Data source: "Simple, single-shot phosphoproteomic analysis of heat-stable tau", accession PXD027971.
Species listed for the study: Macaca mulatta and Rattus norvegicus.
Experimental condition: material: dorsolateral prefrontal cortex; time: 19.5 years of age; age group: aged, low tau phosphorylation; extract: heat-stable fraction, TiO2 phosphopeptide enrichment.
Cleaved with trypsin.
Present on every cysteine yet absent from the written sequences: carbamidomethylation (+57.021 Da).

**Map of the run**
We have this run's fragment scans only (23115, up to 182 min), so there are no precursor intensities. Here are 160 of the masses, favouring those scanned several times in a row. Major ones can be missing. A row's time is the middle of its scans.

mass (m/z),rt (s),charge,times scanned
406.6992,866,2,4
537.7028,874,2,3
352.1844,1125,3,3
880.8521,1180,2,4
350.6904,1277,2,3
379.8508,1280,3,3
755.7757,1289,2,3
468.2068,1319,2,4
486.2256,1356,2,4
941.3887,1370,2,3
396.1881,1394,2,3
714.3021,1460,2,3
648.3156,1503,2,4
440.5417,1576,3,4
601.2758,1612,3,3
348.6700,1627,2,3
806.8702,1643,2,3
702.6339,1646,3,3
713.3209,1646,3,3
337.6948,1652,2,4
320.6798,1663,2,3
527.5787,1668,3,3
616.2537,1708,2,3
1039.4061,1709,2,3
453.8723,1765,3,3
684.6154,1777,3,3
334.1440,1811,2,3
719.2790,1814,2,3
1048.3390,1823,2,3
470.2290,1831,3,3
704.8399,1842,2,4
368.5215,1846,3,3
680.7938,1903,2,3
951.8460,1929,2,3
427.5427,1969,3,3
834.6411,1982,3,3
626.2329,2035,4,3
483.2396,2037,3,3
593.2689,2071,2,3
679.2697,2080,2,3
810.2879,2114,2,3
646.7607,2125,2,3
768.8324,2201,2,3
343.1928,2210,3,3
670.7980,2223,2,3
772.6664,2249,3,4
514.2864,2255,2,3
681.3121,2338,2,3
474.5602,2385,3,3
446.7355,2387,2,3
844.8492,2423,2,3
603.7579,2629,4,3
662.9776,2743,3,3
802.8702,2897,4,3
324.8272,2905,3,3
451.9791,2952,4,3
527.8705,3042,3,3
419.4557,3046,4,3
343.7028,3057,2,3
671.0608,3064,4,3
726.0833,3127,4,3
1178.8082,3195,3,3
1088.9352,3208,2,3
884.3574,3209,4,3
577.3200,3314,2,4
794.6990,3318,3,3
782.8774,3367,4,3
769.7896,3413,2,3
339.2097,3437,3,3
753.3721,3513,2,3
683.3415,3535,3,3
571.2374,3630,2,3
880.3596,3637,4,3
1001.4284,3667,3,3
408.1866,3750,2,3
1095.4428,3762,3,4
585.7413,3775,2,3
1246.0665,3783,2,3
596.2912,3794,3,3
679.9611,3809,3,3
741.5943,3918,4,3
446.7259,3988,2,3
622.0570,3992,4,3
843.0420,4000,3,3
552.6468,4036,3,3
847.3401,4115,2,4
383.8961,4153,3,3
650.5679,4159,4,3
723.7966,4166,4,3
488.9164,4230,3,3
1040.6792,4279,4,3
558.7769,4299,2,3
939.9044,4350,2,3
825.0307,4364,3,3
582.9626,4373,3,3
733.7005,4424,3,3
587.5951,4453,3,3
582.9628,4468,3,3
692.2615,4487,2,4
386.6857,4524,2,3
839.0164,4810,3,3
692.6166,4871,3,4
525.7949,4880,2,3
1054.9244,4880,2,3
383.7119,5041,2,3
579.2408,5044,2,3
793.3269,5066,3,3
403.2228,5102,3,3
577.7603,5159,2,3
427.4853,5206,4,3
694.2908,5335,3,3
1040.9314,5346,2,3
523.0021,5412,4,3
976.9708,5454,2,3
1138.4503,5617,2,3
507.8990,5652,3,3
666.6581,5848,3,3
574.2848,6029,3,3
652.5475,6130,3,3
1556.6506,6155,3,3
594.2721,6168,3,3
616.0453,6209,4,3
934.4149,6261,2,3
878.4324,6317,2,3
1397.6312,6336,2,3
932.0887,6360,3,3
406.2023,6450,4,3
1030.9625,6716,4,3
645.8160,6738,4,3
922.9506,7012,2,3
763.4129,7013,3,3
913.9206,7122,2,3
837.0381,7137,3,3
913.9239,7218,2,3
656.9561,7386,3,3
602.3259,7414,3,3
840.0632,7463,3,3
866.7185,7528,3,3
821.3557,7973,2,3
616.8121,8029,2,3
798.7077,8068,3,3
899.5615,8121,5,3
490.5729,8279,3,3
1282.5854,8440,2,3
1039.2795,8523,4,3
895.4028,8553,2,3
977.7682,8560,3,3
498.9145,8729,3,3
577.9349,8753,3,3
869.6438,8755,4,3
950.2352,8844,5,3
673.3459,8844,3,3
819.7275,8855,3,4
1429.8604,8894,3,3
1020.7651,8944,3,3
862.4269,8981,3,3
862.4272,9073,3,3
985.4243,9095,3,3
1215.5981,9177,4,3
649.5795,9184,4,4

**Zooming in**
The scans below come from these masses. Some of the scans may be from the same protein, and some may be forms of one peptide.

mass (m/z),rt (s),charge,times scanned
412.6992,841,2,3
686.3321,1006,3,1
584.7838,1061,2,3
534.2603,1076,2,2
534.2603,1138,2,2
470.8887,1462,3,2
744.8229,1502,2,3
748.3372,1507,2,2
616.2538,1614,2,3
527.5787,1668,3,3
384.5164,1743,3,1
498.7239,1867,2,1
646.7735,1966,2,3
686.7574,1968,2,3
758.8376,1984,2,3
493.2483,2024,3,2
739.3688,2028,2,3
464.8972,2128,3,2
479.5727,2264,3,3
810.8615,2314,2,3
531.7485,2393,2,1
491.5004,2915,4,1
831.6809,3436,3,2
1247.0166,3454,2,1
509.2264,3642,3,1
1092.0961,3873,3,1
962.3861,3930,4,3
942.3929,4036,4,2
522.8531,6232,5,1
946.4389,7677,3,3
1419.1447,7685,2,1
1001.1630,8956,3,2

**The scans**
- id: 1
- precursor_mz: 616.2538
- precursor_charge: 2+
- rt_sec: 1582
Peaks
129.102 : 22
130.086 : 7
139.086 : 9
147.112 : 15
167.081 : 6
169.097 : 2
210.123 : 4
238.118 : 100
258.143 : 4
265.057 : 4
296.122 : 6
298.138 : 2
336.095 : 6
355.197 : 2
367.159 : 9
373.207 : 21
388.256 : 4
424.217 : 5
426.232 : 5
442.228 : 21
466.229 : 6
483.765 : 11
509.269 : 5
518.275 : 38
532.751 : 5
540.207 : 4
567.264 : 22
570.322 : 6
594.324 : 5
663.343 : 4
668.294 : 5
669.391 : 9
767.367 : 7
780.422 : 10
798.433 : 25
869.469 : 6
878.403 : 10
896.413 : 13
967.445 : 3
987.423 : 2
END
Peak assignments: y1-H2O = 129.102 | y1-NH3 = 130.086 | y1 = 147.112 | b2-H3PO4 = 167.081 | internal-PA = 169.097 | b3-H3PO4 = 238.118 | y2-H2O = 258.143 | b2 = 265.057 | internal-PAE = 298.138 | b3 = 336.095 | y3-H2O = 355.197 | b4-H3PO4 = 367.159 | y3 = 373.207 | y4-H3PO4 = 442.228 | b5-H3PO4 = 466.229 | y9-H3PO4^2 = 483.765 | y9^2 = 532.751 | y4 = 540.207 | p-H3PO4^2 = 567.264 | y5-H3PO4 = 570.322 | b6-H3PO4 = 594.324 | y5 = 668.294 | y6-H3PO4 = 669.391 | y6 = 767.367 | y7-H3PO4 = 798.433 | y8-H3PO4 = 869.469 | y7-H2O = 878.403 | y7 = 896.413 | y8 = 967.445 | b9-H3PO4 = 987.423
Candidates, best first:
#1 S[Phospho]PAEVKS[Phospho]PEK - 99%
Protein: Neurofilament heavy polypeptide (NEFH, A0A5F7ZGF5)

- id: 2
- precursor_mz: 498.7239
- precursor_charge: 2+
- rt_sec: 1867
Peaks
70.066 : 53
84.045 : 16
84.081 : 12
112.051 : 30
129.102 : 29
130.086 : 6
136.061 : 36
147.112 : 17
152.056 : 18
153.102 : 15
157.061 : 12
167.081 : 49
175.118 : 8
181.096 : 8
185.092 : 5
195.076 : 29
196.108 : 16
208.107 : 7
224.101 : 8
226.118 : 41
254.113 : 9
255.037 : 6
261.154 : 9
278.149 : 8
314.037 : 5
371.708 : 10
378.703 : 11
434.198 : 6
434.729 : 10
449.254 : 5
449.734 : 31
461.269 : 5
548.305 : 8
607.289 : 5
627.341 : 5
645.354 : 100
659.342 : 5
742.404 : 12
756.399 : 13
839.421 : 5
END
Peak assignments: imm(P) = 70.066 | imm(K-NH3) = 84.081 | y1-H2O = 129.102 | y1-NH3 = 130.086 | y1 = 147.112 | b2-H3PO4 = 157.061 | internal-PS-H2O = 167.081 | internal-PS = 185.092 | b3-H3PO4 = 254.113 | b2 = 255.037 | y2 = 261.154 | y7^2 = 371.708 | p-H3PO4^2 = 449.734 | y4 = 461.269 | y5 = 548.305 | y6-H2O = 627.341 | y6 = 645.354 | y7 = 742.404
Candidates, best first:
#1 SS[Phospho]PPSSLNK - 80%
#2 S[Phospho]SPPSSLNK - 15%
Protein: Plasma membrane calcium-transporting ATPase 2 (Atp2b2, P11506, Rattus norvegicus)

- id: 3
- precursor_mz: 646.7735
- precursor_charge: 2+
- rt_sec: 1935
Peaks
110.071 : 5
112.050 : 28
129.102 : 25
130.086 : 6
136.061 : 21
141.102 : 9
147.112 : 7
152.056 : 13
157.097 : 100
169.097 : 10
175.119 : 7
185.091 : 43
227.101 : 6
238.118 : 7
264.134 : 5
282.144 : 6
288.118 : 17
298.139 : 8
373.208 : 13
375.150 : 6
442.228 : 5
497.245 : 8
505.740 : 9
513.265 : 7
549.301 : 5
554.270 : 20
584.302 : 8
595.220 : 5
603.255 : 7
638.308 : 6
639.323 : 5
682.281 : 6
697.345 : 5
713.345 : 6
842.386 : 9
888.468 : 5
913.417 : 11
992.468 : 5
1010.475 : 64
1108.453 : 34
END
Peak assignments: y1-H2O = 129.102 | y1-NH3 = 130.086 | internal-PA-CO = 141.102 | y1 = 147.112 | a2 = 157.097 | internal-PA = 169.097 | b2 = 185.091 | internal-PE = 227.101 | b3-H2O = 264.134 | b3 = 282.144 | internal-PAE = 298.139 | y3 = 373.208 | y4-H3PO4 = 442.228 | y10-H3PO4^2 = 505.740 | y5-H3PO4 = 513.265 | y11-H3PO4^2 = 554.270 | y6-H3PO4 = 584.302 | y11^2 = 603.255 | y6 = 682.281 | y7-H3PO4 = 713.345 | y8-H3PO4 = 842.386 | y9-H3PO4 = 913.417 | y10-H3PO4 = 1010.475 | y10 = 1108.453
Candidates, best first:
#1 SPPAEEAAS[Phospho]PEK - 99%
Protein: Neurofilament heavy polypeptide (NEFH, A0A5F7ZGF5)

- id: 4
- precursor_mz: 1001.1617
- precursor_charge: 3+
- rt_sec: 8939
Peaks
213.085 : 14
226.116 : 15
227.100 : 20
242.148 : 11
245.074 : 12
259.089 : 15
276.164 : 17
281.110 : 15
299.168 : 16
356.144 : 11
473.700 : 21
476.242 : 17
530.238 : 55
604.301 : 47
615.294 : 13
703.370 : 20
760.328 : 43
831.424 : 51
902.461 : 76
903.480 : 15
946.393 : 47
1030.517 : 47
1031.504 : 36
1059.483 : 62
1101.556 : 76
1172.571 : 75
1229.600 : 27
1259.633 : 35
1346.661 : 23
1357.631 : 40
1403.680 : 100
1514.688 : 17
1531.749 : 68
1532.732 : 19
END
Peak assignments: internal-QI = 242.148 | internal-EE = 259.089 | y2 = 276.164 | internal-LGQ = 299.168 | b8^2 = 473.700 | y4 = 476.242 | b9^2 = 530.238 | y5 = 604.301 | b11^2 = 615.294 | y6 = 703.370 | b6 = 760.328 | y7 = 831.424 | y8 = 902.461 | b8 = 946.393 | y9 = 1030.517 | b9 = 1059.483 | y10 = 1101.556 | b10 = 1172.571 | b11 = 1229.600 | y12 = 1259.633 | y13 = 1346.661 | b12 = 1357.631 | y14 = 1403.680 | y15-NH3 = 1514.688 | y15 = 1531.749
Candidates, best first:
#1 HHQEEVGELLGQIQGSSAAQAQVQAETR - 99%
Protein: Neurofilament heavy polypeptide (NEFH, A0A5F7ZGF5)

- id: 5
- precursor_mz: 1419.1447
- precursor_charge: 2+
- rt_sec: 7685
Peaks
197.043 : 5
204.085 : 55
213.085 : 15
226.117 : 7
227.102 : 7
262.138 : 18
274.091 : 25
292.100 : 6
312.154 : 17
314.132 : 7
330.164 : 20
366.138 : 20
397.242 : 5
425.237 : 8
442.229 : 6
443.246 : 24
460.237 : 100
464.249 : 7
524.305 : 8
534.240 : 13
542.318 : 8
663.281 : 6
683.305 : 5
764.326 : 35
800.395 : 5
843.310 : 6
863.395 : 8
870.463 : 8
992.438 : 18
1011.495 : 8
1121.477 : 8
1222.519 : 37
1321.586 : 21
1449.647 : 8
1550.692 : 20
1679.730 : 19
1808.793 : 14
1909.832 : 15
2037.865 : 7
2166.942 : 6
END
Peak assignments: b2-H2O = 213.085 | b3-H2O = 312.154 | b3 = 330.164 | b4-H2O = 425.237 | b4 = 443.246 | b5-H2O = 524.305 | y4 = 534.240 | b5 = 542.318 | y5 = 663.281 | y6 = 764.326 | b7 = 800.395 | y7 = 863.395 | y8 = 992.438 | b9-H2O = 1011.495 | y9 = 1121.477 | y10 = 1222.519 | y11 = 1321.586 | y12 = 1449.647 | y13 = 1550.692 | y14 = 1679.730 | y15 = 1808.793 | y16 = 1909.832 | y17 = 2037.865 | y18 = 2166.942
Candidates, best first:
#1 ETVIVEEQTEETQVTEEVTEEEEK - 99%
Protein: Neurofilament heavy polypeptide (NEFH, A0A5F7ZGF5)

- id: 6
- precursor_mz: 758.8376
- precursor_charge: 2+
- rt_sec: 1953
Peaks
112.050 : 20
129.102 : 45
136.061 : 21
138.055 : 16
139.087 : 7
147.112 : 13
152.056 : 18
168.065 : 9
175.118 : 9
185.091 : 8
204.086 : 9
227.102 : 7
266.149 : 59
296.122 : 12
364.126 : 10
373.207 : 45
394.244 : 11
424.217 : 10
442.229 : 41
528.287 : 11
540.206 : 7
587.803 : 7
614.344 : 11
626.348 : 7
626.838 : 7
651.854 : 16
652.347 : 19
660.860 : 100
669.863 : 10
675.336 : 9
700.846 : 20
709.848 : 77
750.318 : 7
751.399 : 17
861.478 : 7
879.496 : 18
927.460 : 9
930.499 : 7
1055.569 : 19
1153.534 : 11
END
Peak assignments: y1-H2O = 129.102 | y1 = 147.112 | internal-PE = 227.102 | b3-H3PO4 = 266.149 | b3 = 364.126 | y3 = 373.207 | b4-H3PO4 = 394.244 | y4-H3PO4 = 442.229 | y9-H3PO4^2 = 528.287 | y4 = 540.206 | y11-H3PO4^2 = 626.348 | y11^2 = 675.336 | p-H3PO4^2 = 709.848 | b7-H3PO4 = 751.399 | b8-H3PO4 = 879.496 | y9-H3PO4 = 1055.569
Candidates, best first:
#1 S[Phospho]PVKEEVKS[Phospho]PEK - 99%
Protein: Neurofilament heavy polypeptide (NEFH, A0A5F7ZGF5)

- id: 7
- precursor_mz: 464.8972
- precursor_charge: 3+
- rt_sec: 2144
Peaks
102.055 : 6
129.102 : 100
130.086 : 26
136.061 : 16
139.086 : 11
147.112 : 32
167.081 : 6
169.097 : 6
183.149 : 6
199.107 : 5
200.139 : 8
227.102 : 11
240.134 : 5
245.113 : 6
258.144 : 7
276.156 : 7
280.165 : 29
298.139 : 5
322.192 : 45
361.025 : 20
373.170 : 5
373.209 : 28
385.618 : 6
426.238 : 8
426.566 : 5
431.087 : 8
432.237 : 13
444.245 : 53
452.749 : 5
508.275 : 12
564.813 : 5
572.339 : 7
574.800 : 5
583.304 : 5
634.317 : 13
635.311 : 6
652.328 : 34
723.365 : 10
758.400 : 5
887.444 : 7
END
Peak assignments: imm(E) = 102.055 | y1-H2O = 129.102 | y1-NH3 = 130.086 | y1 = 147.112 | b2-H3PO4 = 167.081 | internal-AP = 169.097 | internal-PE-CO = 199.107 | internal-AK = 200.139 | internal-PE = 227.102 | b4-NH3^2 = 245.113 | y2-H2O = 258.144 | y2 = 276.156 | b3-H3PO4 = 280.165 | internal-APE = 298.139 | y6^2 = 322.192 | internal-KED = 373.170 | y3 = 373.209 | y4-H2O = 426.238 | p-H3PO4^3 = 432.237 | y4 = 444.245 | y9^2 = 508.275 | y10^2 = 564.813 | y5 = 572.339 | b11-H3PO4^2 = 574.800 | internal-PLKED = 583.304 | b6-H3PO4 = 652.328 | b7-H3PO4 = 723.365 | y7 = 758.400 | y8 = 887.444
Candidates, best first:
#1 S[Phospho]PLKEDAKAPEK - 99%
Protein: Neurofilament heavy polypeptide (NEFH, A0A5F7ZGF5)

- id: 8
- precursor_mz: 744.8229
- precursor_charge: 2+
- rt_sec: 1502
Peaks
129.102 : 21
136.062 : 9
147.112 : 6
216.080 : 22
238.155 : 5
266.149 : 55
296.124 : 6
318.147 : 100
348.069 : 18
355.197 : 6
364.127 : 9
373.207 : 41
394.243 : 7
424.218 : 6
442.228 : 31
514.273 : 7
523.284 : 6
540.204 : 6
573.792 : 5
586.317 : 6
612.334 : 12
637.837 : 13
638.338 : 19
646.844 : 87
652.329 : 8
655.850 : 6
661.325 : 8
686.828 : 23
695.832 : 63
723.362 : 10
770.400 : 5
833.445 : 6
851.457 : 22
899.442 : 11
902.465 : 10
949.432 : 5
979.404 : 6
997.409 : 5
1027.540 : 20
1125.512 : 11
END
Peak assignments: y1-H2O = 129.102 | y1 = 147.112 | b3-H3PO4 = 266.149 | y3-H2O = 355.197 | b3 = 364.127 | y3 = 373.207 | b4-H3PO4 = 394.243 | y4-H3PO4 = 442.228 | y9-H3PO4^2 = 514.273 | b5-H3PO4 = 523.284 | y4 = 540.204 | y11-H3PO4^2 = 612.334 | b6-H3PO4 = 652.329 | y11^2 = 661.325 | p-H3PO4^2 = 695.832 | b7-H3PO4 = 723.362 | y7-H3PO4 = 770.400 | b8-H3PO4 = 851.457 | y8-H3PO4 = 899.442 | b8 = 949.432 | y8-H2O = 979.404 | y8 = 997.409 | y9-H3PO4 = 1027.540 | y9 = 1125.512
Candidates, best first:
#1 S[Phospho]PVKEEAKS[Phospho]PEK - 99%
Protein: Neurofilament heavy polypeptide (NEFH, A0A5F7ZGF5)

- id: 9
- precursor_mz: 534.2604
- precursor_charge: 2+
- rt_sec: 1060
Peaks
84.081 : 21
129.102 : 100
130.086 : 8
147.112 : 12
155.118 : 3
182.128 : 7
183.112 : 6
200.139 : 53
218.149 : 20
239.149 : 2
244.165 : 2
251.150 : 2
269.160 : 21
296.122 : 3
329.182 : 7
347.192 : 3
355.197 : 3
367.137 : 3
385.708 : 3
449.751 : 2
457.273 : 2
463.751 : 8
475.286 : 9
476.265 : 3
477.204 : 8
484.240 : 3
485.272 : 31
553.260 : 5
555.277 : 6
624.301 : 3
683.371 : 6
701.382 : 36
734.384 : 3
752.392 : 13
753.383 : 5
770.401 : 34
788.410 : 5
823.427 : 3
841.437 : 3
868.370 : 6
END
Peak assignments: imm(K-NH3) = 84.081 | y1-H2O = 129.102 | y1-NH3 = 130.086 | y1 = 147.112 | b2-H2O = 182.128 | b2-NH3 = 183.112 | b2 = 200.139 | y2 = 218.149 | b3-H3PO4 = 269.160 | y3-H2O = 329.182 | y3 = 347.192 | internal-PEK = 355.197 | b3 = 367.137 | y7-H3PO4^2 = 385.708 | y8-H3PO4^2 = 449.751 | y4-H2O = 457.273 | y4 = 475.286 | internal-PEKE = 484.240 | p-H3PO4^2 = 485.272 | internal-PEKEA = 555.277 | y6-H2O = 683.371 | y6 = 701.382 | b7-H3PO4 = 752.392 | y7-H3PO4 = 770.401 | b8-H3PO4 = 823.427
Candidates, best first:
#1 AKS[Phospho]PEKEAK - 99%
Protein: Neurofilament heavy polypeptide (NEFH, A0A5F7ZGF5)

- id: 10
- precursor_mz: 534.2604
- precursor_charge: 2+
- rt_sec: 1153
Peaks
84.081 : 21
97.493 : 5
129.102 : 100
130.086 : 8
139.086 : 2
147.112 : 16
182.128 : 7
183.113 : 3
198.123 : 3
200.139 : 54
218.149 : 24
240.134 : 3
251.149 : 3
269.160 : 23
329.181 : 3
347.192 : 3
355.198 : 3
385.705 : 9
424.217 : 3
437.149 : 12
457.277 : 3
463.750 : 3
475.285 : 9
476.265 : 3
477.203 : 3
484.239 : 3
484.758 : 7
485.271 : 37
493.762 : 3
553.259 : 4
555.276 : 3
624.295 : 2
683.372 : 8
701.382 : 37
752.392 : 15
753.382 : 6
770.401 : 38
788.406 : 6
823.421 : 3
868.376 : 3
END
The same precursor as scan 9, but 2 min later. Recurring here: scan 9's b2, y1, y2, y3, y4 and y6.
Peak assignments: imm(K-NH3) = 84.081 | y1-H2O = 129.102 | y1-NH3 = 130.086 | y1 = 147.112 | b2-H2O = 182.128 | b2-NH3 = 183.113 | b2 = 200.139 | y2 = 218.149 | b3-H3PO4 = 269.160 | y3-H2O = 329.181 | y3 = 347.192 | internal-PEK = 355.198 | y7-H3PO4^2 = 385.705 | y4-H2O = 457.277 | y4 = 475.285 | internal-PEKE = 484.239 | p-H3PO4^2 = 485.271 | internal-PEKEA = 555.276 | y6-H2O = 683.372 | y6 = 701.382 | b7-H3PO4 = 752.392 | y7-H3PO4 = 770.401 | y7 = 868.376
Candidates, best first:
#1 AKS[Phospho]PEKEAK - 99%
Protein: Neurofilament heavy polypeptide (NEFH, A0A5F7ZGF5)

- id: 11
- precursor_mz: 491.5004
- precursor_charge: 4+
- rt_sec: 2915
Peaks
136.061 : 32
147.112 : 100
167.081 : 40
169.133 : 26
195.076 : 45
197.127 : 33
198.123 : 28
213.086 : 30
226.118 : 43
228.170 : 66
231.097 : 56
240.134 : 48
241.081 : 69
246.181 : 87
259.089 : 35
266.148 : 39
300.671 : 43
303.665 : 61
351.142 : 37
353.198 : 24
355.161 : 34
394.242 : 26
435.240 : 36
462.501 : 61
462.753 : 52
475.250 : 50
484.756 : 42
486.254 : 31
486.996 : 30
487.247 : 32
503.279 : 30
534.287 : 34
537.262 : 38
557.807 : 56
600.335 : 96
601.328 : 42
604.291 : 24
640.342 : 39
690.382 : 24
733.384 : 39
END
Peak assignments: y1 = 147.112 | internal-PV-CO = 169.133 | internal-PV = 197.127 | internal-PQ-CO = 198.123 | internal-PQ = 226.118 | y2-H2O = 228.170 | a2 = 231.097 | b2-H2O = 241.081 | y2 = 246.181 | b2 = 259.089 | y5^2 = 300.671 | internal-PQE = 355.161 | y8-H2O^2 = 484.756 | b4 = 486.254 | p-H2O^4 = 486.996 | p-NH3^4 = 487.247 | y4 = 503.279 | y9^2 = 557.807 | y5 = 600.335 | y12-H3PO4^2 = 690.382
Candidates, best first:
#1 EEVKS[Phospho]PVKEEKPQEVK - 90%
Protein: Neurofilament heavy polypeptide (NEFH, A0A5F7ZGF5)

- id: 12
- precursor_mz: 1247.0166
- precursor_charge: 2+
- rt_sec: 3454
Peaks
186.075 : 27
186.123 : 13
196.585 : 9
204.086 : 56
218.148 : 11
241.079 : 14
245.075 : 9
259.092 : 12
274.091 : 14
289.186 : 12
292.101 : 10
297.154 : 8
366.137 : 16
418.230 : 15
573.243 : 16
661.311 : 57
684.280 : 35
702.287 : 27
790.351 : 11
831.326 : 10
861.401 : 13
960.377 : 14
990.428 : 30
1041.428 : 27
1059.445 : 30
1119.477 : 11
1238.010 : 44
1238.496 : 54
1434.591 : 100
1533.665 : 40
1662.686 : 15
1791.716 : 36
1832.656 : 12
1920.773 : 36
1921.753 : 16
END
Peak assignments: internal-GK = 186.123 | y2 = 218.148 | b2-H2O = 241.079 | b2 = 259.092 | y3 = 289.186 | y4 = 418.230 | b5 = 573.243 | y7 = 661.311 | b6-H2O = 684.280 | b6 = 702.287 | y8 = 790.351 | b7 = 831.326 | y9 = 861.401 | b8 = 960.377 | y10 = 990.428 | b9-H2O = 1041.428 | b9 = 1059.445 | y11 = 1119.477 | p-H2O^2 = 1238.010 | p-NH3^2 = 1238.496 | y14 = 1434.591 | y15 = 1533.665 | y16 = 1662.686 | y17 = 1791.716 | y18 = 1920.773
Candidates, best first:
#1 EEEGKEEEVGEEEEAEGGEEAAK - 99%
Protein: a variant or close relative of Neurofilament heavy polypeptide (NEFH, A0A5F7ZGF5)

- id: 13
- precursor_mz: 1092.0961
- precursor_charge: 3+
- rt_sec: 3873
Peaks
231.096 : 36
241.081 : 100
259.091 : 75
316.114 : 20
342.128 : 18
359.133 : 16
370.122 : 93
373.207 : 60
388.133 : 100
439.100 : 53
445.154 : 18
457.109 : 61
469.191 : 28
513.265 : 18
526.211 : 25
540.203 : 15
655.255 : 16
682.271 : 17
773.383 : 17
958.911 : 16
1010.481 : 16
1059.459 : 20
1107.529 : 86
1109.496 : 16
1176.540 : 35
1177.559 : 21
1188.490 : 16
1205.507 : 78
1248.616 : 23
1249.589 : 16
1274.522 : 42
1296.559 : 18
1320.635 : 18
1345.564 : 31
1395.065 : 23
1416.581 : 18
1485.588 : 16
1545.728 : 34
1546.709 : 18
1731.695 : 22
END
Peak assignments: a2 = 231.096 | b2-H2O = 241.081 | b2 = 259.091 | internal-GEE = 316.114 | b3-H2O = 370.122 | y3 = 373.207 | b3 = 388.133 | internal-GEEE = 445.154 | b4-H2O = 469.191 | y5-H3PO4 = 513.265 | b5-H2O = 526.211 | y4 = 540.203 | b6-H2O = 655.255 | y6 = 682.271 | y19-H3PO4^2 = 958.911 | y10-H3PO4 = 1010.481 | y11-H3PO4 = 1107.529 | y11 = 1205.507 | y12-H3PO4 = 1274.522
Candidates, best first:
#1 EEEVGEEEEAEGGEEAAKS[Phospho]PPAEEAAS[Phospho]PEK - 90%
Protein: a variant or close relative of Neurofilament heavy polypeptide (NEFH, A0A5F7ZGF5)

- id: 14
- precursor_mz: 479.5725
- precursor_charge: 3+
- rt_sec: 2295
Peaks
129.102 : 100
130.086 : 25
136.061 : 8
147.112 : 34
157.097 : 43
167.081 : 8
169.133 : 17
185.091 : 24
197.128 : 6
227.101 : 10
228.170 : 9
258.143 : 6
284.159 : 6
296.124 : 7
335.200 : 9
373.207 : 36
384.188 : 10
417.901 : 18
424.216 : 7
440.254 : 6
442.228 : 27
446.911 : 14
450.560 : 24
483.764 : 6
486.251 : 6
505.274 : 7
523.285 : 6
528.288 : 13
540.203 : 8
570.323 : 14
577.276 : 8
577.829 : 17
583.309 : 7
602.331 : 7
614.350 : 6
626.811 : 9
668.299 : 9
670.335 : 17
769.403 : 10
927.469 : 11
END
Against scan 6, the neutral mass is about 79.96 Da lighter. Shared peaks include scan 6's y1, y3 and y4. Moved by the same mass: scan 6's b3 to 284.159.
Peak assignments: y1-H2O = 129.102 | y1-NH3 = 130.086 | y1 = 147.112 | a2 = 157.097 | b2-H2O = 167.081 | internal-PV-CO = 169.133 | b2 = 185.091 | internal-PV = 197.128 | internal-PE = 227.101 | internal-VK = 228.170 | y2-H2O = 258.143 | b3 = 284.159 | y6-H3PO4^2 = 335.200 | y3 = 373.207 | y6^2 = 384.188 | y4-H3PO4 = 442.228 | p-H3PO4^3 = 446.911 | y11^3 = 450.560 | b9-H3PO4^2 = 483.764 | internal-VKEE = 486.251 | b5-H2O = 523.285 | y9-H3PO4^2 = 528.288 | y4 = 540.203 | y5-H3PO4 = 570.323 | y9^2 = 577.276 | internal-PVKEE = 583.309 | y10^2 = 626.811 | y5 = 668.299 | b6 = 670.335 | b7 = 769.403 | y8-H3PO4 = 927.469
Candidates, best first:
#1 SPVKEEVKS[Phospho]PEK - 99%
Protein: Neurofilament heavy polypeptide (NEFH, A0A5F7ZGF5)

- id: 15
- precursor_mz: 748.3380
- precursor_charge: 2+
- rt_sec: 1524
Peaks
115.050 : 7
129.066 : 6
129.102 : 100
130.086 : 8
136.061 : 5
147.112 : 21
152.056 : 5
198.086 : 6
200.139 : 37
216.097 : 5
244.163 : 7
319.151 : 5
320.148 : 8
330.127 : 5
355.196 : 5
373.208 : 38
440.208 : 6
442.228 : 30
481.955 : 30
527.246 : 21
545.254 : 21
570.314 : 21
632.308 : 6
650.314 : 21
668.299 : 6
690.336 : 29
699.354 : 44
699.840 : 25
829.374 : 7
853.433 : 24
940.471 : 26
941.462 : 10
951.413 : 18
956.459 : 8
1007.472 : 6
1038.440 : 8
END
Peak assignments: y1-H2O = 129.102 | y1-NH3 = 130.086 | y1 = 147.112 | internal-AK = 200.139 | b3 = 330.127 | y3-H2O = 355.196 | y3 = 373.208 | b4-H2O = 440.208 | y4-H3PO4 = 442.228 | b5-H2O = 527.246 | b5 = 545.254 | y5 = 668.299 | y8-H3PO4 = 853.433 | y9-H3PO4 = 940.471 | y8 = 951.413 | b9 = 956.459 | y9 = 1038.440
Candidates, best first:
#1 EEAKSPADKS[Phospho]PEK - 99%
Protein: Neurofilament heavy polypeptide (NEFH, A0A5F7ZGF5)

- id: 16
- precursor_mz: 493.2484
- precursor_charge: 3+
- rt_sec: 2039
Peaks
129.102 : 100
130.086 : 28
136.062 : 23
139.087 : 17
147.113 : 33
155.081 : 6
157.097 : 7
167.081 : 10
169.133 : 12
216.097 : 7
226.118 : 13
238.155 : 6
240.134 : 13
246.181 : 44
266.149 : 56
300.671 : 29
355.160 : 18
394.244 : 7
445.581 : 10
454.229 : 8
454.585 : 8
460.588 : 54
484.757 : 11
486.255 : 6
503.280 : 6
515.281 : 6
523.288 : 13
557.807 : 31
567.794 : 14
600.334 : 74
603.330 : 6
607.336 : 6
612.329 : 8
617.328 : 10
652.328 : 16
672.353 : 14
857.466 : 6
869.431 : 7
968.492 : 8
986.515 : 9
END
Compared with scan 11, this peptide measures about 485.25 Da lighter. The peaks in common include that scan's y1, y2, y4, y5, y5^2 and y9^2.
Peak assignments: y1-H2O = 129.102 | y1-NH3 = 130.086 | y1 = 147.113 | b2-H3PO4 = 167.081 | internal-PQ = 226.118 | y2 = 246.181 | b3-H3PO4 = 266.149 | y5^2 = 300.671 | internal-PQE = 355.160 | b4-H3PO4 = 394.244 | internal-PQEV = 454.229 | p-H3PO4^3 = 460.588 | y8-H2O^2 = 484.757 | y4-NH3 = 486.255 | y4 = 503.280 | internal-KEEK = 515.281 | b5-H3PO4 = 523.288 | y9^2 = 557.807 | b10-H3PO4^2 = 567.794 | y5 = 600.334 | y10^2 = 607.336 | b11-H3PO4^2 = 617.328 | b6-H3PO4 = 652.328 | y7 = 857.466 | y8 = 986.515
Candidates, best first:
#1 S[Phospho]PVKEEKPQEVK - 99%
Protein: Neurofilament heavy polypeptide (NEFH, A0A5F7ZGF5)

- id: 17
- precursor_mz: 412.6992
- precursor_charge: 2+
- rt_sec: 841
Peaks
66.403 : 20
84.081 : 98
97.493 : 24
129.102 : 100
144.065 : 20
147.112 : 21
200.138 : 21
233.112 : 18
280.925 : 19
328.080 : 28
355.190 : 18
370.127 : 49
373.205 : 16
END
Peak assignments: imm(K-NH3) = 84.081 | y1-H2O = 129.102 | y1 = 147.112 | b2 = 200.138 | y3 = 373.205
Candidates, best first:
#1 KAAT[Phospho]PEK - 90%
Protein: Neurofilament heavy polypeptide (NEFH, A0A5F7ZGF5)

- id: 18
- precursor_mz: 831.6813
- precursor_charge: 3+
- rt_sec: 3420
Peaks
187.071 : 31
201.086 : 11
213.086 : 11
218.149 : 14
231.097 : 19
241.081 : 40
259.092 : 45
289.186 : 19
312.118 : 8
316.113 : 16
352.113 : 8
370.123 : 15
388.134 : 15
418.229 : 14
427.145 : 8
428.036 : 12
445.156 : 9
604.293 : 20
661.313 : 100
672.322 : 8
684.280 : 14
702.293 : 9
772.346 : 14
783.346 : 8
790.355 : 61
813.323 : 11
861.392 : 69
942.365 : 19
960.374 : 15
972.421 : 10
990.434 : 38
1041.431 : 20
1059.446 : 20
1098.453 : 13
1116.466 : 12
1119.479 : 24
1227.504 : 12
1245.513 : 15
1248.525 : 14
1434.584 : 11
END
Same neutral mass as scan 12, at another charge. Recurring here: that scan's y3, y4, y7, y8, y9, y10, y11 and y14.
Peak assignments: internal-EG = 187.071 | internal-EA = 201.086 | y2 = 218.149 | a2 = 231.097 | b2-H2O = 241.081 | b2 = 259.092 | y3 = 289.186 | internal-EEG = 316.113 | b3-H2O = 370.123 | b3 = 388.134 | y4 = 418.229 | b4-H2O = 427.145 | b4 = 445.156 | y6 = 604.293 | y7 = 661.313 | b6-H2O = 684.280 | b6 = 702.293 | y8-H2O = 772.346 | y8 = 790.355 | b7-H2O = 813.323 | y9 = 861.392 | b8-H2O = 942.365 | b8 = 960.374 | y10-H2O = 972.421 | y10 = 990.434 | b9-H2O = 1041.431 | b9 = 1059.446 | b10-H2O = 1098.453 | b10 = 1116.466 | y11 = 1119.479 | b11-H2O = 1227.504 | b11 = 1245.513 | y12 = 1248.525 | y14 = 1434.584
Candidates, best first:
#1 EEEGKEEEVGEEEEAEGGEEAAK - 99%
Protein: a variant or close relative of Neurofilament heavy polypeptide (NEFH, A0A5F7ZGF5)

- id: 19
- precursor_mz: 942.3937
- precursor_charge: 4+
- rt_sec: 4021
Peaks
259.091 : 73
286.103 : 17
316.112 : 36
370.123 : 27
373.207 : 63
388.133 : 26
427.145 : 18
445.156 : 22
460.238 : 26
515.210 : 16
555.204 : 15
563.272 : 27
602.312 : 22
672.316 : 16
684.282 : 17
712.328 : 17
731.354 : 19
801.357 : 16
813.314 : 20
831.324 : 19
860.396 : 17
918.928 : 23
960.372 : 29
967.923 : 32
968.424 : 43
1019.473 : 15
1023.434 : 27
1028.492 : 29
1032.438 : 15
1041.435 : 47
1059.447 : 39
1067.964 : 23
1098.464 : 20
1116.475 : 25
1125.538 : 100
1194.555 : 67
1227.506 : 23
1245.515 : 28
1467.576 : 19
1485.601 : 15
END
Against scan 13, the neutral mass is about 492.28 Da heavier. The peaks in common include scan 13's b2, b3 and y3.
Peak assignments: b2 = 259.091 | internal-EEG = 316.112 | b3-H2O = 370.123 | y3 = 373.207 | b3 = 388.133 | b4-H2O = 427.145 | b4 = 445.156 | y4 = 460.238 | y11^2 = 563.272 | y6 = 602.312 | b6-H2O = 684.282 | y7 = 731.354 | b7-H2O = 813.314 | b7 = 831.324 | y8 = 860.396 | y19-H3PO4^2 = 918.928 | b8 = 960.372 | y19^2 = 967.923 | y19^2+i = 968.424 | y20-H2O^2 = 1023.434 | y10 = 1028.492 | y20^2 = 1032.438 | b9-H2O = 1041.435 | b9 = 1059.447 | y21^2 = 1067.964 | b10-H2O = 1098.464 | b10 = 1116.475 | y11 = 1125.538 | y12-H3PO4 = 1194.555 | b11-H2O = 1227.506 | b11 = 1245.515 | b13-H2O = 1485.601
Candidates, best first:
#1 EEEGKEEEVGEEEEAEGGEEAAKS[Phospho]PPAEEAASPEK - 99%
Protein: a variant or close relative of Neurofilament heavy polypeptide (NEFH, A0A5F7ZGF5)

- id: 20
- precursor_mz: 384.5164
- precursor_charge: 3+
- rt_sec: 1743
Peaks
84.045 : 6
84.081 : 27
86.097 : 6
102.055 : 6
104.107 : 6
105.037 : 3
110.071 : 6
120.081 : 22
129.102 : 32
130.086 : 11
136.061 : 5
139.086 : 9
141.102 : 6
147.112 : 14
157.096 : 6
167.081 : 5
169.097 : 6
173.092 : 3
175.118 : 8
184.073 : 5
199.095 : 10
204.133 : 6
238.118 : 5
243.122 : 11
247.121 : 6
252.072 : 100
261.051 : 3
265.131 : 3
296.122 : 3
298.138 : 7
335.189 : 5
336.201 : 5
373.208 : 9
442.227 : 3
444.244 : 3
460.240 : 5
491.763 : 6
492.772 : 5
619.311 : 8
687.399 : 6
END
Against scan 1, the neutral mass is about 79.97 Da lighter. The peaks in common include scan 1's y1 and y3. Shifted by that mass, divided by the ion's charge: scan 1's y4 to 460.240, y6 to 687.399, y9^2 to 492.772.
Peak assignments: imm(E-H2O) = 84.045 | imm(K-NH3) = 84.081 | imm(E) = 102.055 | y1-H2O = 129.102 | y1-NH3 = 130.086 | y1 = 147.112 | b2-H3PO4 = 167.081 | b3-H3PO4 = 238.118 | y3 = 373.208 | y4-H2O = 442.227 | y8^2 = 444.244 | y4 = 460.240 | y9^2 = 492.772 | y6 = 687.399
Candidates, best first:
#1 S[Phospho]PAEVKSPEK - 99%
Protein: Neurofilament heavy polypeptide (NEFH, A0A5F7ZGF5)

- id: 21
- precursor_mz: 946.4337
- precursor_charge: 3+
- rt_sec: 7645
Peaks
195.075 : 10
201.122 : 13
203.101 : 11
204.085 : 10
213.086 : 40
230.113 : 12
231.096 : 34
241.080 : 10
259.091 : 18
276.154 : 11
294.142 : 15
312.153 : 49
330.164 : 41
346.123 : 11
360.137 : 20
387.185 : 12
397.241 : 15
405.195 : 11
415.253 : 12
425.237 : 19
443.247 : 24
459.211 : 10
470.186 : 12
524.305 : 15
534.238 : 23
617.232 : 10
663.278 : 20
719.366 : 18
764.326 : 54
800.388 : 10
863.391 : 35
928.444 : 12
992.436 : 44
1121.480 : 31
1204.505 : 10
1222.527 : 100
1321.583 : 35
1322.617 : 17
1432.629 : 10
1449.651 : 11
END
The same neutral mass as scan 5, at another charge. Recurring here: that scan's y5, y6, y7, y8, y9, y10, y11 and y12.
Peak assignments: internal-TV = 201.122 | y3^2 = 203.101 | b2-H2O = 213.086 | internal-QT = 230.113 | b2 = 231.096 | internal-EE-H2O = 241.080 | internal-EE = 259.091 | y2 = 276.154 | b3-H2O = 312.153 | b3 = 330.164 | internal-TEE = 360.137 | y3-H2O = 387.185 | y3 = 405.195 | a4 = 415.253 | b4-H2O = 425.237 | b4 = 443.247 | b5-H2O = 524.305 | y4 = 534.238 | y5 = 663.278 | y6 = 764.326 | y7 = 863.391 | y8 = 992.436 | y9 = 1121.480 | y10-H2O = 1204.505 | y10 = 1222.527 | y11 = 1321.583 | y12-NH3 = 1432.629 | y12 = 1449.651
Candidates, best first:
#1 ETVIVEEQTEETQVTEEVTEEEEK - 99%
Protein: Neurofilament heavy polypeptide (NEFH, A0A5F7ZGF5)

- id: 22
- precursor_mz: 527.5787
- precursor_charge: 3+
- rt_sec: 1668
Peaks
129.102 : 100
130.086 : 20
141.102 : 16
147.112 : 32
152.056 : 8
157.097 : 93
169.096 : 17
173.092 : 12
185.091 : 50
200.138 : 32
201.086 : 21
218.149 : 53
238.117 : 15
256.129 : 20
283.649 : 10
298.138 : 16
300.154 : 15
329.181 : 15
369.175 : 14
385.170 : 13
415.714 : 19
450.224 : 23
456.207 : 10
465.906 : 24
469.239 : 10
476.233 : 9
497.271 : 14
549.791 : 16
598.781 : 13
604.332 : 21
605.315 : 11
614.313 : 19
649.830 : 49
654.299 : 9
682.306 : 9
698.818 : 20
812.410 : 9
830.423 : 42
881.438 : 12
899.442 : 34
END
Peak assignments: y1-H2O = 129.102 | y1-NH3 = 130.086 | internal-PA-CO = 141.102 | y1 = 147.112 | a2 = 157.097 | internal-PA = 169.096 | internal-AE-CO = 173.092 | b2 = 185.091 | y2-H2O = 200.138 | internal-AE = 201.086 | y2 = 218.149 | b3-H2O = 238.117 | b3 = 256.129 | b6-H2O^2 = 283.649 | internal-PAE = 298.138 | y3-H2O = 329.181 | internal-PAEA = 369.175 | b4 = 385.170 | y7^2 = 415.714 | y8-H3PO4^2 = 450.224 | b5 = 456.207 | y4 = 476.233 | internal-PAEAK = 497.271 | y10-H3PO4^2 = 549.791 | y10^2 = 598.781 | y5 = 604.332 | y11-H3PO4^2 = 614.313 | y12-H3PO4^2 = 649.830 | y11-H2O^2 = 654.299 | y12^2 = 698.818 | y7-H2O = 812.410 | y7 = 830.423 | y8-H3PO4 = 899.442
Candidates, best first:
#1 SPAEAKS[Phospho]PEKEEAK - 99%
Protein: Neurofilament heavy polypeptide (NEFH, A0A5F7ZGF5)

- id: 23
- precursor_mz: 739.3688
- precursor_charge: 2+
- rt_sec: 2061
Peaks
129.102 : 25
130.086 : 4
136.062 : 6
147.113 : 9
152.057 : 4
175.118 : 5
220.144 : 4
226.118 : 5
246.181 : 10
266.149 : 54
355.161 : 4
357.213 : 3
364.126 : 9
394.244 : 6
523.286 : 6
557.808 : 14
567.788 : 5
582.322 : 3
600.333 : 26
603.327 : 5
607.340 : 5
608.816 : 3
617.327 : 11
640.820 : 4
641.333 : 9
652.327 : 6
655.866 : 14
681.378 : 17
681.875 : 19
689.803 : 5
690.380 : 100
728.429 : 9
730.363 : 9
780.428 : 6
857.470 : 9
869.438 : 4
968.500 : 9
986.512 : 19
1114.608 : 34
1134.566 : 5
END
The same neutral mass as scan 16, at another charge and at about the same time. Shared peaks include scan 16's y1, y2, y5, y7, y8, y9^2 and y10^2.
Peak assignments: y1-H2O = 129.102 | y1-NH3 = 130.086 | y1 = 147.113 | internal-PQ = 226.118 | y2 = 246.181 | b3-H3PO4 = 266.149 | internal-PQE = 355.161 | y3-H2O = 357.213 | b3 = 364.126 | b4-H3PO4 = 394.244 | b5-H3PO4 = 523.286 | y9^2 = 557.808 | b10-H3PO4^2 = 567.788 | y5-H2O = 582.322 | y5 = 600.333 | y10^2 = 607.340 | b11-H3PO4^2 = 617.327 | b6-H3PO4 = 652.327 | y11^2 = 655.866 | p-H3PO4^2 = 690.380 | y6 = 728.429 | p-H2O^2 = 730.363 | b7-H3PO4 = 780.428 | y7 = 857.470 | y8-H2O = 968.500 | y8 = 986.512 | y9 = 1114.608 | b10-H3PO4 = 1134.566
Candidates, best first:
#1 S[Phospho]PVKEEKPQEVK - 99%
Protein: Neurofilament heavy polypeptide (NEFH, A0A5F7ZGF5)

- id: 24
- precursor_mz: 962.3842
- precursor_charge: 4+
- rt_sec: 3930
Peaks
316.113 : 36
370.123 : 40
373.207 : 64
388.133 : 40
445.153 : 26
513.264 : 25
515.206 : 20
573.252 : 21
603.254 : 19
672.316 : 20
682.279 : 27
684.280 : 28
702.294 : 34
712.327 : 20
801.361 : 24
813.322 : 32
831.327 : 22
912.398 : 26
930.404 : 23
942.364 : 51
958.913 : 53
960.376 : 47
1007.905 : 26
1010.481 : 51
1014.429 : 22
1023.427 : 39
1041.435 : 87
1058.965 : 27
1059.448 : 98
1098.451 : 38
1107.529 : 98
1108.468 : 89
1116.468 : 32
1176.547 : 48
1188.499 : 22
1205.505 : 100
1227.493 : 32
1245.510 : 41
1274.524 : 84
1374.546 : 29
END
Compared with scan 19, this peptide measures about 79.96 Da heavier. Recurring here: scan 19's b3, b4, b7, b8, b9, b10, b11 and y3. Shifted by that mass, divided by the ion's charge: scan 19's y6 to 682.279, y10 to 1108.468, y11 to 1205.505, y11^2 to 603.254, y19^2 to 1007.905.
Peak assignments: internal-EEG = 316.113 | b3-H2O = 370.123 | y3 = 373.207 | b3 = 388.133 | b4 = 445.153 | y5-H3PO4 = 513.264 | b5 = 573.252 | y11^2 = 603.254 | y6 = 682.279 | b6-H2O = 684.280 | b6 = 702.294 | b7-H2O = 813.322 | b7 = 831.327 | y18-H3PO4^2 = 930.404 | b8-H2O = 942.364 | y19-H3PO4^2 = 958.913 | b8 = 960.376 | y19^2 = 1007.905 | y10-H3PO4 = 1010.481 | y20-H3PO4^2 = 1023.427 | b9-H2O = 1041.435 | y21-H3PO4^2 = 1058.965 | b9 = 1059.448 | b10-H2O = 1098.451 | y11-H3PO4 = 1107.529 | y10 = 1108.468 | b10 = 1116.468 | y11 = 1205.505 | b11-H2O = 1227.493 | b11 = 1245.510 | y12-H3PO4 = 1274.524 | b12 = 1374.546
Candidates, best first:
#1 EEEGKEEEVGEEEEAEGGEEAAKS[Phospho]PPAEEAAS[Phospho]PEK - 99%
Protein: a variant or close relative of Neurofilament heavy polypeptide (NEFH, A0A5F7ZGF5)

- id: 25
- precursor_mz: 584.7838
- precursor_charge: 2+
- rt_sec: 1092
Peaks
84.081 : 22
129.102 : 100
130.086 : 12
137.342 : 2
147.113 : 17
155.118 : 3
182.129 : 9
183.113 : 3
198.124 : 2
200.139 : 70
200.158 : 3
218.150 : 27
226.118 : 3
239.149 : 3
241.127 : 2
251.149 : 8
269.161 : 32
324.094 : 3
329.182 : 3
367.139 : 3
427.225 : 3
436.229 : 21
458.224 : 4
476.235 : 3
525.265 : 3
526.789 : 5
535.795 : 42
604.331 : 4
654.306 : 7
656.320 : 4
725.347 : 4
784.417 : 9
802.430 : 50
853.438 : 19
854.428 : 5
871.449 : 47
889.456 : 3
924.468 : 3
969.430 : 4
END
Peak assignments: imm(K-NH3) = 84.081 | y1-H2O = 129.102 | y1-NH3 = 130.086 | y1 = 147.113 | b2-H2O = 182.129 | b2-NH3 = 183.113 | b2 = 200.139 | y2 = 218.150 | b3-H3PO4 = 269.161 | y3-H2O = 329.182 | b3 = 367.139 | b8-H3PO4^2 = 427.225 | y8-H3PO4^2 = 436.229 | y4-H2O = 458.224 | y4 = 476.235 | p-H3PO4^2 = 535.795 | y5 = 604.331 | y7-H2O = 784.417 | y7 = 802.430 | b8-H3PO4 = 853.438 | y8-H3PO4 = 871.449 | y8 = 969.430
Candidates, best first:
#1 AKS[Phospho]PTKEEAK - 99%
Protein: Neurofilament heavy polypeptide (NEFH, A0A5F7ZGF5)

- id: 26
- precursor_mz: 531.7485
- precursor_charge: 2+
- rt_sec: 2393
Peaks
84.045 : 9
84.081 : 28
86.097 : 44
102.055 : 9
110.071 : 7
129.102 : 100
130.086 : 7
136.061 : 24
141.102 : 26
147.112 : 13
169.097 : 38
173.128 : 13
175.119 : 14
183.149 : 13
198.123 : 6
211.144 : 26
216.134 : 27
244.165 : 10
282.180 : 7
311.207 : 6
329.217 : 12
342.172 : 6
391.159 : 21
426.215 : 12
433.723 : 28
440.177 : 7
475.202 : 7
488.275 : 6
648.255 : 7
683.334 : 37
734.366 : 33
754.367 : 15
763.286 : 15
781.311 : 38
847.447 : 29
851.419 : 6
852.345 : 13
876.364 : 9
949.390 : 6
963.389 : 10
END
Peak assignments: imm(E-H2O) = 84.045 | imm(K-NH3) = 84.081 | imm(L/I) = 86.097 | imm(E) = 102.055 | y1-H2O = 129.102 | y1-NH3 = 130.086 | y1 = 147.112 | a2 = 183.149 | b2 = 211.144 | y2 = 244.165 | b3 = 282.180 | y7-H3PO4^2 = 342.172 | y7^2 = 391.159 | y9-H3PO4^2 = 426.215 | y9^2 = 475.202 | y7-H3PO4 = 683.334 | y8-H3PO4 = 754.367 | y7 = 781.311 | y9-H3PO4 = 851.419 | y8 = 852.345
Candidates, best first:
#1 LPAPSEGS[Phospho]PK - 75%
#2 LPAPS[Phospho]EGSPK - 20%
Protein: Calmodulin regulated spectrin associated protein family member 3 (CAMSAP3, A0A5F8API7)

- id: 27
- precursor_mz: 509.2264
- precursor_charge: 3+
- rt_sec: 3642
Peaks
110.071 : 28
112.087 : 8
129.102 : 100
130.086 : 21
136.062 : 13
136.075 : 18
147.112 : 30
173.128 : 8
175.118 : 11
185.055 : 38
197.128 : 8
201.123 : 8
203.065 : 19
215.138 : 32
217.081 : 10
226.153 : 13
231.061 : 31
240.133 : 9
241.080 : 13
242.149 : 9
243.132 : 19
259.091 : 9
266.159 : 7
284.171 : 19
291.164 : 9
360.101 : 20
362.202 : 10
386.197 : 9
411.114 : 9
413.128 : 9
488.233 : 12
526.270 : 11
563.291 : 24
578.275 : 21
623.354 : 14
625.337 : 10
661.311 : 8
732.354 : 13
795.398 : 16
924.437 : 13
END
Peak assignments: imm(H) = 110.071 | y1-H2O = 129.102 | y1-NH3 = 130.086 | y1 = 147.112 | a2 = 203.065 | b2 = 231.061 | y2-H2O = 266.159 | y2 = 284.171 | b3 = 360.101 | y5 = 623.354 | y7 = 795.398 | y8 = 924.437
Candidates, best first:
#1 DDEIEEGDLPEHK - 99%
Protein: LRP chaperone MESD (MESD, G7MYN0)

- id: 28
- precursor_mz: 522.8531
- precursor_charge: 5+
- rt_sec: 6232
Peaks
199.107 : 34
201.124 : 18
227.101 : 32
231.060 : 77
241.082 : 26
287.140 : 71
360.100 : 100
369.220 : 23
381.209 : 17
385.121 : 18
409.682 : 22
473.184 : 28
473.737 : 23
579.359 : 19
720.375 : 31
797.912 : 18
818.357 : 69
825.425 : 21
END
Peak assignments: b2 = 231.060 | b3 = 360.100 | y3 = 381.209 | b4 = 473.184 | y14^2 = 797.912
Candidates, best first:
#1 DDEIEEGDLPEHKRPSAPVDFSK - 60%
#2 something else - 40%
Protein: LRP chaperone MESD (MESD, G7MYN0), if the peptide is right

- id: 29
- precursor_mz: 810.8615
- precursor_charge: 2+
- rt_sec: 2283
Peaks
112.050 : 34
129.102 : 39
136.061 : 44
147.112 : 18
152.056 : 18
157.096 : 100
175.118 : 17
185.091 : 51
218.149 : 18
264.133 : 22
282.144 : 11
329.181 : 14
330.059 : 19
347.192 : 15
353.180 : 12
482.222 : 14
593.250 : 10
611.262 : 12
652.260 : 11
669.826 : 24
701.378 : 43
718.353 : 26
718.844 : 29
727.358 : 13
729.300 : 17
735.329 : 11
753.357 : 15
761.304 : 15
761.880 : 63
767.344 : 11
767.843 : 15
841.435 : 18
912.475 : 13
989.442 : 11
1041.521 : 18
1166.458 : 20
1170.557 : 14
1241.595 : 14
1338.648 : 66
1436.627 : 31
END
Against scan 3, the neutral mass is about 328.18 Da heavier. Recurring here: that scan's b2, b3 and y1. Moved by the same mass, divided by the ion's charge: that scan's y3 to 701.378 (y6 here), y10 to 1436.627 (y13 here), y11^2 to 767.344 (y14^2 here).
Peak assignments: y1-H2O = 129.102 | y1 = 147.112 | a2 = 157.096 | b2 = 185.091 | y2 = 218.149 | b3-H2O = 264.133 | b3 = 282.144 | y3-H2O = 329.181 | y3 = 347.192 | b4 = 353.180 | b5 = 482.222 | b6-H2O = 593.250 | b6 = 611.262 | y13-H3PO4^2 = 669.826 | y6 = 701.378 | y14-H3PO4^2 = 718.353 | b8-H2O = 735.329 | y14^2 = 767.344 | y14^2+i = 767.843 | y8-H3PO4 = 841.435 | y9-H3PO4 = 912.475 | y10-H3PO4 = 1041.521 | y11-H3PO4 = 1170.557 | y12-H3PO4 = 1241.595 | y13-H3PO4 = 1338.648 | y13 = 1436.627
Candidates, best first:
#1 SPPAEEAAS[Phospho]PEKEAK - 99%
Protein: Neurofilament heavy polypeptide (NEFH, A0A5F7ZGF5)

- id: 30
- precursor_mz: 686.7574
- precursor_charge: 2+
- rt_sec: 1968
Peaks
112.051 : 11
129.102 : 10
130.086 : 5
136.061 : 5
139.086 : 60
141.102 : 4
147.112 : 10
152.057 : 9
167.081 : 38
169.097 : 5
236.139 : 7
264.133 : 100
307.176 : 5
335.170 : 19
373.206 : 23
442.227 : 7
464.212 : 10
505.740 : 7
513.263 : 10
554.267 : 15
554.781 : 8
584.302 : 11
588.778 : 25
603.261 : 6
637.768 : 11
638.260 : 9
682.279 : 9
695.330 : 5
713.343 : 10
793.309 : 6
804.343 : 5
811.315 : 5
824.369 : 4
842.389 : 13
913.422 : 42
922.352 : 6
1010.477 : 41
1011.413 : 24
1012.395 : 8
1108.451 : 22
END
Relative to scan 3, this peptide measures about 79.97 Da heavier. Shared peaks include scan 3's y1, y3, y6, y10 and y11^2.
Peak assignments: y1-H2O = 129.102 | y1-NH3 = 130.086 | internal-PA-CO = 141.102 | y1 = 147.112 | b2-H3PO4 = 167.081 | internal-PA = 169.097 | b3-H3PO4 = 264.133 | b4-H3PO4 = 335.170 | y3 = 373.206 | y4-H3PO4 = 442.227 | b5-H3PO4 = 464.212 | y10-H3PO4^2 = 505.740 | y5-H3PO4 = 513.263 | y11-H3PO4^2 = 554.267 | y6-H3PO4 = 584.302 | y11^2 = 603.261 | p-H3PO4^2 = 637.768 | y6 = 682.279 | y7-H3PO4 = 713.343 | y7-H2O = 793.309 | y7 = 811.315 | y8-H3PO4 = 842.389 | y9-H3PO4 = 913.422 | y8-H2O = 922.352 | y10-H3PO4 = 1010.477 | y9 = 1011.413 | y10 = 1108.451
Candidates, best first:
#1 S[Phospho]PPAEEAAS[Phospho]PEK - 99%
Protein: Neurofilament heavy polypeptide (NEFH, A0A5F7ZGF5)

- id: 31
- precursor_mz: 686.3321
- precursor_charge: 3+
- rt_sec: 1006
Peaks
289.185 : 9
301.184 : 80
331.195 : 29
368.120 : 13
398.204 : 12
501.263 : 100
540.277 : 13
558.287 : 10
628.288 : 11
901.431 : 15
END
Peak assignments: nothing assigned
Candidates, best first: none found

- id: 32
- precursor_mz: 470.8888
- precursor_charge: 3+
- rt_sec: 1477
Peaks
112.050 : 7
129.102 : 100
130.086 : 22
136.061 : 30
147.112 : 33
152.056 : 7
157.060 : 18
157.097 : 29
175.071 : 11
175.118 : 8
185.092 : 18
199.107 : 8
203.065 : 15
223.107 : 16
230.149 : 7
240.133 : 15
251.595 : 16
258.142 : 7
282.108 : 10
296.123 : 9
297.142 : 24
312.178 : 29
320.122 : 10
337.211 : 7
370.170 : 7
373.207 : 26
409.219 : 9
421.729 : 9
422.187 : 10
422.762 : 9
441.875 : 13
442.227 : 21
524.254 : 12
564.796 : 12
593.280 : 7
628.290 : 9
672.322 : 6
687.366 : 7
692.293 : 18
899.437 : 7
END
Peak assignments: y1-H2O = 129.102 | y1-NH3 = 130.086 | y1 = 147.112 | a2 = 157.097 | b2 = 185.092 | b4-NH3^2 = 199.107 | a3 = 258.142 | y6^2 = 370.170 | y3 = 373.207 | y11^3 = 441.875 | y4-H3PO4 = 442.227 | y10-H3PO4^2 = 564.796 | b6 = 672.322 | y8-H3PO4 = 899.437
Candidates, best first:
#1 SPTKEEAKS[Phospho]PEK - 99%
Protein: Neurofilament heavy polypeptide (NEFH, A0A5F7ZGF5)

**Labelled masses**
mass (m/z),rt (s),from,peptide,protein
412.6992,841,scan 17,KAAT[Phospho]PEK,NEFH
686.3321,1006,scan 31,no label,-
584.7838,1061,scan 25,AKS[Phospho]PTKEEAK,NEFH
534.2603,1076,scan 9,AKS[Phospho]PEKEAK,NEFH
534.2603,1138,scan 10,AKS[Phospho]PEKEAK,NEFH
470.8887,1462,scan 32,SPTKEEAKS[Phospho]PEK,NEFH
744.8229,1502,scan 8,S[Phospho]PVKEEAKS[Phospho]PEK,NEFH
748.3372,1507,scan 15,EEAKSPADKS[Phospho]PEK,NEFH
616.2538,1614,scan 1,S[Phospho]PAEVKS[Phospho]PEK,NEFH
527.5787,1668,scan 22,SPAEAKS[Phospho]PEKEEAK,NEFH
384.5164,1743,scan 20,S[Phospho]PAEVKSPEK,NEFH
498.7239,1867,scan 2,SS[Phospho]PPSSLNK (site uncertain),Atp2b2
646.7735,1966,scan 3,SPPAEEAAS[Phospho]PEK,NEFH
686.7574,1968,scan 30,S[Phospho]PPAEEAAS[Phospho]PEK,NEFH
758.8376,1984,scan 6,S[Phospho]PVKEEVKS[Phospho]PEK,NEFH
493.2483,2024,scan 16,S[Phospho]PVKEEKPQEVK,NEFH
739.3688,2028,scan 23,S[Phospho]PVKEEKPQEVK,NEFH
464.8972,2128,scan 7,S[Phospho]PLKEDAKAPEK,NEFH
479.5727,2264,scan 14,SPVKEEVKS[Phospho]PEK,NEFH
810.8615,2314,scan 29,SPPAEEAAS[Phospho]PEKEAK,NEFH
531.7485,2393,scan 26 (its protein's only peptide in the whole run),LPAPSEGS[Phospho]PK (site uncertain),CAMSAP3 (rests on one peptide)
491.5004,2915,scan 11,EEVKS[Phospho]PVKEEKPQEVK,NEFH
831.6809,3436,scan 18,EEEGKEEEVGEEEEAEGGEEAAK,a variant or close relative of NEFH
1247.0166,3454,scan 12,EEEGKEEEVGEEEEAEGGEEAAK,a variant or close relative of NEFH
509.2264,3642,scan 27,DDEIEEGDLPEHK,MESD
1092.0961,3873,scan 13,EEEVGEEEEAEGGEEAAKS[Phospho]PPAEEAAS[Phospho]PEK,a variant or close relative of NEFH
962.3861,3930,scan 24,EEEGKEEEVGEEEEAEGGEEAAKS[Phospho]PPAEEAAS[Phospho]PEK,a variant or close relative of NEFH
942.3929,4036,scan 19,EEEGKEEEVGEEEEAEGGEEAAKS[Phospho]PPAEEAASPEK,a variant or close relative of NEFH
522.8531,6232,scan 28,DDEIEEGDLPEHKRPSAPVDFSK (uncertain),"MESD, if the peptide is right"
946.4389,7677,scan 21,ETVIVEEQTEETQVTEEVTEEEEK,NEFH
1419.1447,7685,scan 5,ETVIVEEQTEETQVTEEVTEEEEK,NEFH
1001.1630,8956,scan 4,HHQEEVGELLGQIQGSSAAQAQVQAETR,NEFH

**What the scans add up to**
- Scans 1, 3, 4, 5, 6, 7, 8, 9, 10, 11, 12, 13, 14, 15, 16, 17, 18, 19, 20, 21, 22, 23, 24, 25, 29, 30 and 32: 19 peptides of Neurofilament heavy polypeptide (NEFH, A0A5F7ZGF5) or of its close relatives.